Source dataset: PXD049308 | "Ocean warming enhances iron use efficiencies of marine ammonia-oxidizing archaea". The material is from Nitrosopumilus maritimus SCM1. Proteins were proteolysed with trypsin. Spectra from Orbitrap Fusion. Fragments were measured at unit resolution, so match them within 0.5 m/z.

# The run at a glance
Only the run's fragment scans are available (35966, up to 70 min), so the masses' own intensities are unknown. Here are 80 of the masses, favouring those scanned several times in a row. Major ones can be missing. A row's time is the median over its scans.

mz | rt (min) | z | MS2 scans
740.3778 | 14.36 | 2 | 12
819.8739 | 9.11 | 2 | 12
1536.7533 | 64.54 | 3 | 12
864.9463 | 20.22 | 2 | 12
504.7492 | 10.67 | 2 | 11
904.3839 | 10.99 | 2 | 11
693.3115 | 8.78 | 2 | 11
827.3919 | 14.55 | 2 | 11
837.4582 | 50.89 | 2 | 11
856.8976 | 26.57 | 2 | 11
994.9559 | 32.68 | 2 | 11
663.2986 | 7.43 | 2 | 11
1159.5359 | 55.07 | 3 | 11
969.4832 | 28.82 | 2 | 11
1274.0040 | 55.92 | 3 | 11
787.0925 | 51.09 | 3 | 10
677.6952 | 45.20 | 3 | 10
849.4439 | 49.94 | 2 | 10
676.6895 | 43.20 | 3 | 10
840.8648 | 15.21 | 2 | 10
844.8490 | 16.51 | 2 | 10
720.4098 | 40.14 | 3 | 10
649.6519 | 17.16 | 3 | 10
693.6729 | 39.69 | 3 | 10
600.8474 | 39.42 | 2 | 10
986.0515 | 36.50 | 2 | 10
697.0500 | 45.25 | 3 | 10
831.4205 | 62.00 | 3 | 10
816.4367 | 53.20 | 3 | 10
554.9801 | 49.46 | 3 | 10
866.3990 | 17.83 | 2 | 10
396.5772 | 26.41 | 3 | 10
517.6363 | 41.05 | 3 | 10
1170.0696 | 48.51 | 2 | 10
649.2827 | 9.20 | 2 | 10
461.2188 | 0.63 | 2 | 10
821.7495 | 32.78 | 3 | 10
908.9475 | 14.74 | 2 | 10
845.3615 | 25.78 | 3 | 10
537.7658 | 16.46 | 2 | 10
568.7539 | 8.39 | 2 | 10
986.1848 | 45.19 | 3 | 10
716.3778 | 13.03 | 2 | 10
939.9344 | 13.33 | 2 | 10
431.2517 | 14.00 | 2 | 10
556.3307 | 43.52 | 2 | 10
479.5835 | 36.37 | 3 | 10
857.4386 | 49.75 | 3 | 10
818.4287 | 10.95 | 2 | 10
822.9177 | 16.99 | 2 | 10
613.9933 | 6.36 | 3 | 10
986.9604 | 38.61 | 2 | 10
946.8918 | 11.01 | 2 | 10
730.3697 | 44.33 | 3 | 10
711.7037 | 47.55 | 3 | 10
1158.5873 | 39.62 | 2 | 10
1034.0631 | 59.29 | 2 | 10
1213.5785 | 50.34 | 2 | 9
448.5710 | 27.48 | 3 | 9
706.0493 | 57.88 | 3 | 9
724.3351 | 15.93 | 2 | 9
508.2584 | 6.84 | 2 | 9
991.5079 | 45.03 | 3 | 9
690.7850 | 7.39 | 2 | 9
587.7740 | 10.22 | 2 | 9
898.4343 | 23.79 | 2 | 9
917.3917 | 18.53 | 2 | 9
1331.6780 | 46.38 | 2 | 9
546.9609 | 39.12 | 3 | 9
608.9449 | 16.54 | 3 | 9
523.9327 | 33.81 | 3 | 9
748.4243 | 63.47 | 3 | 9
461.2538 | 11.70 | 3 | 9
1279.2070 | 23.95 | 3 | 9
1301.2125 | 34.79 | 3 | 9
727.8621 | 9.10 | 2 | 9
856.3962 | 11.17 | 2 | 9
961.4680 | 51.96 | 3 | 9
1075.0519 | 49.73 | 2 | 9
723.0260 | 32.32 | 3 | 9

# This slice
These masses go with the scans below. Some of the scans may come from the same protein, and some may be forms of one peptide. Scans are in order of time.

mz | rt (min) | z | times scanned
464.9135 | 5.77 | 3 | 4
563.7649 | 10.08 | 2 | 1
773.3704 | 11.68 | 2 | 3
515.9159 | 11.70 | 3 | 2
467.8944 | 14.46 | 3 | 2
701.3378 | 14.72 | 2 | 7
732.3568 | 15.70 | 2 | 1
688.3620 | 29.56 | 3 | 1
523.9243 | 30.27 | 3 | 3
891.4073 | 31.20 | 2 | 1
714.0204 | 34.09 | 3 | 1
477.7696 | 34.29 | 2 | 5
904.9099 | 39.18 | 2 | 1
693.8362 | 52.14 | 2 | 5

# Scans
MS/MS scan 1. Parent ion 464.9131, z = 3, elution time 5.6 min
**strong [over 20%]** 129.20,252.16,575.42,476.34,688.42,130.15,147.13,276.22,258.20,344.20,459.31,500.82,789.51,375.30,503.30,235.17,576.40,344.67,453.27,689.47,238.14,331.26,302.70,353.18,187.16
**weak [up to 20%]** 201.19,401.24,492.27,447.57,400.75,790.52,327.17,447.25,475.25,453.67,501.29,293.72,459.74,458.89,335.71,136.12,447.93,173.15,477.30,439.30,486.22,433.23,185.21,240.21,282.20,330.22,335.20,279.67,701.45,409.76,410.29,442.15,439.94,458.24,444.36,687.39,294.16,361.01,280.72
Ranking:
- NHNHTTIVTVEK	very strong
Fragment assignments: y1-H2O at 129.20, y1 at 147.13, b2-NH3 at 235.17, b2 at 252.16, y2 at 276.22, b5(2+) at 302.70, b6(2+) at 353.18, y3 at 375.30, b7(2+) at 409.76, a4 at 475.25, y4 at 476.34, y4 iso1 at 477.30, b4-NH3 at 486.22, b9-H2O(2+) at 500.82, b4 at 503.30, y5 at 575.42, y5 iso1 at 576.40, b6-H2O at 687.39, y6 at 688.42, y6 iso1 at 689.47, y7 at 789.51, y7 iso1 at 790.52

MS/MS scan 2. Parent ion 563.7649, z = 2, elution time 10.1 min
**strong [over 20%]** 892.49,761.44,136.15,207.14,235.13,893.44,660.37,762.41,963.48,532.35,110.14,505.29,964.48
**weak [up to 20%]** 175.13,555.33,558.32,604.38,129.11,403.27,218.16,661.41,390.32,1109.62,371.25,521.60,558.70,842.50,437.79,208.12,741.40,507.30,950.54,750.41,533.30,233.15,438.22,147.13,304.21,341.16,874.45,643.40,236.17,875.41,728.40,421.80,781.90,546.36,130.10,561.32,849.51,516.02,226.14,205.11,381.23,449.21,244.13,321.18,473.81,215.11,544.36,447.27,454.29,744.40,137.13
Ranking:
- YAMTQEVER	very strong
Fragment assignments: y1 at 175.13, a2 at 207.14, b2-NH3 at 218.16, b2 at 235.13, y2 at 304.21, y6(2+) at 381.23, y3 at 403.27, y7-H2O(2+) at 437.79, b4-H2O at 449.21, y4 at 532.35, y4 iso1 at 533.30, y5-NH3 at 643.40, y5 at 660.37, y5 iso1 at 661.41, y6-NH3 at 744.40, y6 at 761.44, y6 iso1 at 762.41, y7-H2O at 874.45, y7 at 892.49, y7 iso1 at 893.44, y8 at 963.48, y8 iso1 at 964.48

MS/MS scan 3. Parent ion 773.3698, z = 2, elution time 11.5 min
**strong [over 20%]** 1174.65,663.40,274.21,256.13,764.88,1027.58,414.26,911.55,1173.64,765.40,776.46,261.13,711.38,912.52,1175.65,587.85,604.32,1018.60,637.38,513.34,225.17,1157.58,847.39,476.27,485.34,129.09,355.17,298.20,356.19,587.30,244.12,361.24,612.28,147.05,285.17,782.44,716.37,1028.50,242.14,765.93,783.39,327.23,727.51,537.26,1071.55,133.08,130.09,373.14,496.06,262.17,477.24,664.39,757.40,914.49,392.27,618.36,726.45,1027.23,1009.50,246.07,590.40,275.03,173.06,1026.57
Ranking:
- DGTVFDGQHLSQNK	very strong
Fragment assignments: y1 at 147.05, b2 at 173.06, a3 at 246.07, b3-H2O at 256.13, y2 at 261.13, b3 at 274.21, b4-H2O at 355.17, b4 at 373.14, y4 at 476.27, y10(2+) at 587.30, y6 at 726.45, y8 at 911.55, y9-NH3 at 1009.50, y9 at 1026.57, b11 at 1157.58, y10 at 1173.64

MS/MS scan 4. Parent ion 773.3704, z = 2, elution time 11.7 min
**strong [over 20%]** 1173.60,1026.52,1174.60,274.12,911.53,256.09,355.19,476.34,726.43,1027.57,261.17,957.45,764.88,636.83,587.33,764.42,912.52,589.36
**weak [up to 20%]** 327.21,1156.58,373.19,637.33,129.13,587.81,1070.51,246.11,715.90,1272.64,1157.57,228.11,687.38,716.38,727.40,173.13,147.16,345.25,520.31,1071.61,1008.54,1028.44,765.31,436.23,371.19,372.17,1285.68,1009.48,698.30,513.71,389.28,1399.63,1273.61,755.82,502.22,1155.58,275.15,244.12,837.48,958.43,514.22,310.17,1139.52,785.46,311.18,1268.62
Same precursor as scan 3 and at about the same time. The peaks in common include scan 3's y1, y2, y4, y6, y8, y9, y10 and y10(2+).
Ranking:
- DGTVFDGQHLSQNK	very strong
Fragment assignments: y1-H2O at 129.13, y1 at 147.16, b2 at 173.13, y2-NH3 at 244.12, a3 at 246.11, b3-H2O at 256.09, y2 at 261.17, b3 at 274.12, a4 at 345.25, b4-H2O at 355.19, y3-H2O at 371.19, b4 at 373.19, y3 at 389.28, y4 at 476.34, b5-H2O at 502.22, y9(2+) at 513.71, b5 at 520.31, y10(2+) at 587.33, y5 at 589.36, y11(2+) at 636.83, y12(2+) at 687.38, y13(2+) at 715.90, y6 at 726.43, y6 iso1 at 727.40, parent-H2O(2+) at 764.42, y7-NH3 at 837.48, y8 at 911.53, y8 iso1 at 912.52, b9 at 957.45, b9 iso1 at 958.43, y9-H2O at 1008.54, y9 at 1026.52, y9 iso1 at 1027.57, b10 at 1070.51, b10 iso1 at 1071.61, b11-H2O at 1139.52, y10-H2O at 1155.58, y10-NH3 at 1156.58, b11 at 1157.57, y10 at 1173.60, y10 iso1 at 1174.60, b12-NH3 at 1268.62, y11 at 1272.64, y11 iso1 at 1273.61, b12 at 1285.68, b13 at 1399.63

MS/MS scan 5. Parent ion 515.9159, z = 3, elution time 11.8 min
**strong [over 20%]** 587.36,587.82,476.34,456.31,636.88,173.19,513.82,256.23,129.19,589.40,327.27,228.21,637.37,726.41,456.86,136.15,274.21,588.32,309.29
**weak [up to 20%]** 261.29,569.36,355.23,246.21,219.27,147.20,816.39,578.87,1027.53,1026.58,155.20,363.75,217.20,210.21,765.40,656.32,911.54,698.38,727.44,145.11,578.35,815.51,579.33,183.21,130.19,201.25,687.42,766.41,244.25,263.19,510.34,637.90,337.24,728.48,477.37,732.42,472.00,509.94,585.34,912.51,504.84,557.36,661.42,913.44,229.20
The same neutral mass as scan 4, at another charge and at about the same time. Recurring here: scan 4's y5, y6, y8, y9, y9(2+), y10(2+), y11(2+) and y12(2+).
Ranking:
- DGTVFDGQHLSQNK	very strong
Fragment assignments: y1-H2O at 129.19, a2 at 145.11, y1 at 147.20, b2-H2O at 155.20, b2 at 173.19, y2-NH3 at 244.25, a3 at 246.21, b3-H2O at 256.23, y2 at 261.29, b3 at 274.21, b4-H2O at 355.23, y6(2+) at 363.75, y8(2+) at 456.31, y4 at 476.34, y4 iso1 at 477.37, y9-H2O(2+) at 504.84, parent-H2O(3+) at 510.34, y9(2+) at 513.82, y10(2+) at 587.36, y5 at 589.40, y11(2+) at 636.88, y12(2+) at 687.42, y6 at 726.41, y6 iso1 at 727.44, y8 at 911.54, y8 iso1 at 912.51, y9 at 1026.58

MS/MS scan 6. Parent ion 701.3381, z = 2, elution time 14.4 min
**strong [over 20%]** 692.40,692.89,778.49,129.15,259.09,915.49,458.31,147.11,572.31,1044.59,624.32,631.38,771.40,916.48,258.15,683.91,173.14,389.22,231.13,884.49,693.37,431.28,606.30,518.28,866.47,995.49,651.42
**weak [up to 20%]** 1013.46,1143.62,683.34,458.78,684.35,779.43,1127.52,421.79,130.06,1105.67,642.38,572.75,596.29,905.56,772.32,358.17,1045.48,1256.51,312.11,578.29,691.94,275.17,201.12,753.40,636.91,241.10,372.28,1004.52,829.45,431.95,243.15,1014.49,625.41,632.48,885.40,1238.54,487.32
Ranking:
- EEVEHFIENQK	very strong
Fragment assignments: y1-H2O at 129.15, y1 at 147.11, a2 at 231.13, b2-H2O at 241.10, y2-NH3 at 258.15, b2 at 259.09, y2 at 275.17, b3 at 358.17, y3 at 389.22, y7(2+) at 458.31, b4 at 487.32, y4 at 518.28, y9(2+) at 572.31, a5 at 596.29, b5-H2O at 606.30, b5 at 624.32, b5 iso1 at 625.41, y5 at 631.38, y5 iso1 at 632.48, y10(2+) at 636.91, parent-H2O(2+) at 692.40, b6-H2O at 753.40, b6 at 771.40, b6 iso1 at 772.32, y6 at 778.49, y6 iso1 at 779.43, b7-H2O at 866.47, b7 at 884.49, b7 iso1 at 885.40, y7 at 915.49, y7 iso1 at 916.48, b8-H2O at 995.49, b8 at 1013.46, b8 iso1 at 1014.49, y8 at 1044.59, y8 iso1 at 1045.48, b9 at 1127.52, y9 at 1143.62, b10-NH3 at 1238.54

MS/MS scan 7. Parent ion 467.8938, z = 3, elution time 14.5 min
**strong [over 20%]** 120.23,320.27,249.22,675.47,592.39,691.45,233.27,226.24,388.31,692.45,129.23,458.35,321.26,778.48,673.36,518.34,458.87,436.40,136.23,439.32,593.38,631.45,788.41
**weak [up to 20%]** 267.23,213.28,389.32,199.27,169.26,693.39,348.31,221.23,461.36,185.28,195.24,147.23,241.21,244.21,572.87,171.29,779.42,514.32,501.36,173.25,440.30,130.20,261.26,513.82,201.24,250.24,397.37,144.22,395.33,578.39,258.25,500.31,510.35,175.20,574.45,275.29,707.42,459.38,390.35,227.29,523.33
The same neutral mass as scan 6, in a different charge state and at about the same time. Recurring here: scan 6's y1, y2, y4, y5, y6 and y7(2+).
Ranking:
- EEVEHFIENQK	very strong
Fragment assignments: imm F at 120.23, y1-H2O at 129.23, y1 at 147.23, y2 at 275.29, y7(2+) at 458.35, y4-H2O at 500.31, y4 at 518.34, y5 at 631.45, y6 at 778.48, y6 iso1 at 779.42

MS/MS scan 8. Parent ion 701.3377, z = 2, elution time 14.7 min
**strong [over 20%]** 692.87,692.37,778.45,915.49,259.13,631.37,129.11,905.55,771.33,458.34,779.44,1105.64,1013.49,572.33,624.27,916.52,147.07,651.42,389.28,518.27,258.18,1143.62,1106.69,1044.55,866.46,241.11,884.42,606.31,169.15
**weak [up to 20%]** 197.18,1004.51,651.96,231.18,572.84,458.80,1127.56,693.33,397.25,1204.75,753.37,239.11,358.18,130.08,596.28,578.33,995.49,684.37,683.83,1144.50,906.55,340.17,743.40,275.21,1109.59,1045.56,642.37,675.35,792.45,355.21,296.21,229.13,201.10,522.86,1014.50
The same precursor as scan 6 and at about the same time. The peaks in common include that scan's y4, y5, y6, y7, y7(2+), y8, y9 and y9(2+).
Ranking:
- EEVEHFIENQK	very strong
Fragment assignments: y1-H2O at 129.11, y1 at 147.07, a2 at 231.18, b2-H2O at 241.11, y2-NH3 at 258.18, b2 at 259.13, y2 at 275.21, b3-H2O at 340.17, b3 at 358.18, y3 at 389.28, y7(2+) at 458.34, y4 at 518.27, y8(2+) at 522.86, y9(2+) at 572.33, a5 at 596.28, b5-H2O at 606.31, b5 at 624.27, y5 at 631.37, parent-H2O(2+) at 692.37, a6 at 743.40, b6-H2O at 753.37, b6 at 771.33, y6 at 778.45, y6 iso1 at 779.44, b7-H2O at 866.46, b7 at 884.42, y7 at 915.49, y7 iso1 at 916.52, b8-H2O at 995.49, b8 at 1013.49, b8 iso1 at 1014.50, y8 at 1044.55, y8 iso1 at 1045.56, b9-H2O at 1109.59, b9 at 1127.56, y9 at 1143.62, y9 iso1 at 1144.50

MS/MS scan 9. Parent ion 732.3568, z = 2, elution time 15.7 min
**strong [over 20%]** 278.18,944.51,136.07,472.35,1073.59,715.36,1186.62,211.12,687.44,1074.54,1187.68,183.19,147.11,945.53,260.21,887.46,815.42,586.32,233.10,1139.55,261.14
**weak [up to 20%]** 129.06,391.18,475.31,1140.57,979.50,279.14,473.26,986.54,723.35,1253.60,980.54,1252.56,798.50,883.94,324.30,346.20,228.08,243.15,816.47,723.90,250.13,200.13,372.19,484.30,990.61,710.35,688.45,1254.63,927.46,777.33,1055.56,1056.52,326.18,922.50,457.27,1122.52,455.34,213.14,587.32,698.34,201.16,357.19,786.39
Ranking:
- YNLEEQTNPDLK	very strong
Fragment assignments: y1-H2O at 129.06, y1 at 147.11, y2-NH3 at 243.15, a2 at 250.13, y2 at 260.21, b2 at 278.18, y3-H2O at 357.19, b3 at 391.18, y4 at 472.35, y4 iso1 at 473.26, y5 at 586.32, y5 iso1 at 587.32, y6 at 687.44, y6 iso1 at 688.45, parent-H2O(2+) at 723.35, b6 at 777.33, y7 at 815.42, y7 iso1 at 816.47, y8-NH3 at 927.46, y8 at 944.51, y8 iso1 at 945.53, y9-H2O at 1055.56, y9 at 1073.59, y9 iso1 at 1074.54, y10 at 1186.62, y10 iso1 at 1187.68

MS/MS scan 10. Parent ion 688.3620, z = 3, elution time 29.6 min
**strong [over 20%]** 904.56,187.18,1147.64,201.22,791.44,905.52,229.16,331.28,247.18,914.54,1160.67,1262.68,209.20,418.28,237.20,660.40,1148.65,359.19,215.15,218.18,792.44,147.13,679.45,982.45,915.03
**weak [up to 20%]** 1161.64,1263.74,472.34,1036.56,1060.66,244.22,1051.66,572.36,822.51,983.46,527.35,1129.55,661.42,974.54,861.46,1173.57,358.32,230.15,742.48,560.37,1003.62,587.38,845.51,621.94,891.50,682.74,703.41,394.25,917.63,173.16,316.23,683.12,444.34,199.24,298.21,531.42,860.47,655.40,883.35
Ranking: unknown

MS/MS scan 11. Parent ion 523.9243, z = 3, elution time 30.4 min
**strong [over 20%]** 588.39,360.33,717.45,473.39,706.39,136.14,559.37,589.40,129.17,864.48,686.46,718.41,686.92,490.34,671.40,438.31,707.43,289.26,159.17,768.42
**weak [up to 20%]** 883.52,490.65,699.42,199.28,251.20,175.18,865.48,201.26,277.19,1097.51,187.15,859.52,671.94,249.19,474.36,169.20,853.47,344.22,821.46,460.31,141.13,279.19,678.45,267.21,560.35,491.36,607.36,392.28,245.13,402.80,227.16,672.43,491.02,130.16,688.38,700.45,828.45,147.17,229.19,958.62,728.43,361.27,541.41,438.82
Ranking:
- SKDEVFFEDLANR	very strong
Fragment assignments: y1 at 175.18, y2 at 289.26, y3 at 360.33, y3 iso1 at 361.27, b4 at 460.31, y4 at 473.39, y4 iso1 at 474.36, b5 at 559.37, b5 iso1 at 560.35, y5 at 588.39, y5 iso1 at 589.40, b6-H2O at 688.38, b6 at 706.39, b6 iso1 at 707.43, y6 at 717.45, y6 iso1 at 718.41, b7 at 853.47, y7 at 864.48, y7 iso1 at 865.48, b9 at 1097.51

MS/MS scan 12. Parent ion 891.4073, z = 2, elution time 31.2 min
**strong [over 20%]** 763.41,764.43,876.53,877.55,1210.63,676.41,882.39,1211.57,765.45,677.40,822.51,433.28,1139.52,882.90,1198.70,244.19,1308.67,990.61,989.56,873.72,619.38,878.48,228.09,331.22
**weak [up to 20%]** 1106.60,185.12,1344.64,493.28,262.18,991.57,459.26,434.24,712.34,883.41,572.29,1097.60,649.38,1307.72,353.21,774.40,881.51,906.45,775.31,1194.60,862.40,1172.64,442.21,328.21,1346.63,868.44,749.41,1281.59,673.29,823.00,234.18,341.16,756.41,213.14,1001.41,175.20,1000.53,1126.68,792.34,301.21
Ranking:
- EQIENESQMFEELR	weak
Fragment assignments: y1 at 175.20, b3-H2O at 353.21, y5-NH3 at 676.41, parent-H2O(2+) at 882.39

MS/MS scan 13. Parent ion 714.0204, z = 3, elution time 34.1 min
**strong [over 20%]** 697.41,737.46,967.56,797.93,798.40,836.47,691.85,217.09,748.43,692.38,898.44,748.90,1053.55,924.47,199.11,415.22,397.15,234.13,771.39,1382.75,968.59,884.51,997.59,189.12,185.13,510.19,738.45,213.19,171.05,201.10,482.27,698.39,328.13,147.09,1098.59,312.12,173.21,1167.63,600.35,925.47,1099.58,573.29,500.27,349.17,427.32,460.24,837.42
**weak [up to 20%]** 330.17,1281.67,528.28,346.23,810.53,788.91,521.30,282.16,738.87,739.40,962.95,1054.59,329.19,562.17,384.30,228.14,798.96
Ranking:
- ESESIVITDLENLPNHSDK	very strong
Fragment assignments: y1 at 147.09, a2 at 189.12, b2-H2O at 199.11, b2 at 217.09, b3-H2O at 328.13, b3 at 346.23, y3 at 349.17, b4-H2O at 415.22, b5-H2O at 528.28, y5 at 600.35, y12(2+) at 691.85, y6 at 697.41, y6 iso1 at 698.39, y13(2+) at 748.43, b14(2+) at 771.39, y14-H2O(2+) at 788.91, y14(2+) at 797.93, y7 at 810.53, y16(2+) at 898.44, y8 at 924.47, y8 iso1 at 925.47, y17(2+) at 962.95, b18(2+) at 997.59, y9 at 1053.55, y9 iso1 at 1054.59, y11 at 1281.67, y12 at 1382.75

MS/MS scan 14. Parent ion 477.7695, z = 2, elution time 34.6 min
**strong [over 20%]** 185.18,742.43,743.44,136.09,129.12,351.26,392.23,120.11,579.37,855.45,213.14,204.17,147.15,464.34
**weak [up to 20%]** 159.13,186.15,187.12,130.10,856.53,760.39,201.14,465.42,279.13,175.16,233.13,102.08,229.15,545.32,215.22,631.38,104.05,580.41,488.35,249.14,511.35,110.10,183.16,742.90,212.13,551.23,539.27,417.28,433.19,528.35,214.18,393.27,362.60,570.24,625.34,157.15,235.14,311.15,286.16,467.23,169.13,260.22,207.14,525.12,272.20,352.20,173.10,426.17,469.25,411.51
Ranking:
- VLYDLFGK	very strong
Fragment assignments: imm F at 120.11, y1-H2O at 129.12, imm Y at 136.09, y1 at 147.15, a2 at 185.18, y2 at 204.17, b2 at 213.14, y3 at 351.26, y3 iso1 at 352.20, y4 at 464.34, y5 at 579.37, y5 iso1 at 580.41, y6 at 742.43, y7 at 855.45, y7 iso1 at 856.53

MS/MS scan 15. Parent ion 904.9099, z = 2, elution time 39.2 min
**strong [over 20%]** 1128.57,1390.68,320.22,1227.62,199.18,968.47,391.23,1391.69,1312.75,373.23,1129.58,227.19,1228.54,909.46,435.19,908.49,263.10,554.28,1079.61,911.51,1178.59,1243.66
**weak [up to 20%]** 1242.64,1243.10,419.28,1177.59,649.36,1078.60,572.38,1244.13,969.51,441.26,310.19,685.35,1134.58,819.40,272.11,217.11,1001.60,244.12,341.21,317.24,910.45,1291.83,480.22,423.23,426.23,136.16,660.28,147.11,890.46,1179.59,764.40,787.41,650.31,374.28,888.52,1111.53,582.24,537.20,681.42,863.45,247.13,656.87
Ranking:
- FDGVYVC(cam)GPEIMMYK	very strong
Fragment assignments: imm Y at 136.16, y1 at 147.11, b2 at 263.10, y2 at 310.19, b3 at 320.22, a4 at 391.23, b4 at 419.28, y3-H2O at 423.23, y3 at 441.26, a5 or y4-H2O at 554.28, y4 at 572.38, b5 at 582.24, b6 at 681.42, y5 at 685.35, y7 at 911.51, y8 at 968.47, y8 iso1 at 969.51, y9-NH3 at 1111.53, y9 at 1128.57, y9 iso1 at 1129.58, y10 at 1227.62, y10 iso1 at 1228.54, y11 at 1390.68, y11 iso1 at 1391.69

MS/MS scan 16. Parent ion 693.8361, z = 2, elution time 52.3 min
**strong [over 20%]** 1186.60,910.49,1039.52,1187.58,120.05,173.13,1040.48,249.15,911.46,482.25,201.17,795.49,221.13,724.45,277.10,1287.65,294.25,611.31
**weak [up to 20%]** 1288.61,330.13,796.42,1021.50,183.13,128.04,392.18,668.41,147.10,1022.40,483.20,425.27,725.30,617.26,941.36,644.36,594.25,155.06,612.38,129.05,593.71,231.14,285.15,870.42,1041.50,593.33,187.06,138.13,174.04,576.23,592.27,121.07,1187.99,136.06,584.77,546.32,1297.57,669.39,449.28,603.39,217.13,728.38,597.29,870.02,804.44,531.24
Ranking:
- VTFEDALEGMFK	very strong
Fragment assignments: imm F at 120.05, y1 at 147.10, a2 at 173.13, b2-H2O at 183.13, b2 at 201.17, y2 at 294.25, b3-H2O at 330.13, y3 at 425.27, a4 at 449.28, y4 at 482.25, y4 iso1 at 483.20, y10-H2O(2+) at 584.77, b5 at 592.27, y5-H2O at 593.33, y5 at 611.31, y5 iso1 at 612.38, y11(2+) at 644.36, y6 at 724.45, y6 iso1 at 725.30, y7 at 795.49, y7 iso1 at 796.42, y8 at 910.49, y8 iso1 at 911.46, y9-H2O at 1021.50, y9-H2O iso1 at 1022.40, y9 at 1039.52, y9 iso1 at 1040.48, y10 at 1186.60, y10 iso1 at 1187.58, y11 at 1287.65, y11 iso1 at 1288.61

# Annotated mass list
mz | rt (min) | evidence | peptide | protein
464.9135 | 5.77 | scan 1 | NHNHTTIVTVEK | Oxidoreductase FAD/NAD(P)-binding domain protein (A9A3M3)
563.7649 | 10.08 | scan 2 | YAMTQEVER | Precorrin-3B C17-methyltransferase (A9A2X1)
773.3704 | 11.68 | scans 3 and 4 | DGTVFDGQHLSQNK | Oxidoreductase FAD/NAD(P)-binding domain protein (A9A3M3)
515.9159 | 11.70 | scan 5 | DGTVFDGQHLSQNK | Oxidoreductase FAD/NAD(P)-binding domain protein (A9A3M3)
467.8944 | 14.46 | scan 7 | EEVEHFIENQK | tfe
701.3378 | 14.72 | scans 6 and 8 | EEVEHFIENQK | tfe
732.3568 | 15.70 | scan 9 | YNLEEQTNPDLK | Precorrin-3B C17-methyltransferase (A9A2X1)
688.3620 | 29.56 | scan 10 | no label | -
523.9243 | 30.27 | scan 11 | SKDEVFFEDLANR | Oxidoreductase FAD/NAD(P)-binding domain protein (A9A3M3)
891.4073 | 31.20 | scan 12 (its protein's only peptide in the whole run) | EQIENESQMFEELR (uncertain) | Uncharacterized protein (A9A245), if the peptide is right (rests on one peptide)
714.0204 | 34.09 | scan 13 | ESESIVITDLENLPNHSDK | Precorrin-3B C17-methyltransferase (A9A2X1)
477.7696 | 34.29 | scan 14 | VLYDLFGK | tfe
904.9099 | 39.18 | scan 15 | FDGVYVC(cam)GPEIMMYK | Oxidoreductase FAD/NAD(P)-binding domain protein (A9A3M3)
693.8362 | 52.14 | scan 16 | VTFEDALEGMFK | tfe

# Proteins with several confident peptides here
- Scans 1, 3, 4, 5, 11 and 15: 4 peptides of Oxidoreductase FAD/NAD(P)-binding domain protein (Nmar_1389, A9A3M3). These scans cover residues 4-15, 138-150, 187-201 and 241-254 of its 270 residues.
- Scans 2, 9 and 13: 3 peptides of Precorrin-3B C17-methyltransferase (Nmar_1752, A9A2X1). These scans cover residues 54-62, 203-221 and 252-263 of its 264 residues.
- Scans 6, 7, 8, 14 and 16: 3 peptides of Transcription factor E (tfe, A9A625). These scans cover residues 53-60, 85-95 and 125-136 of its 171 residues.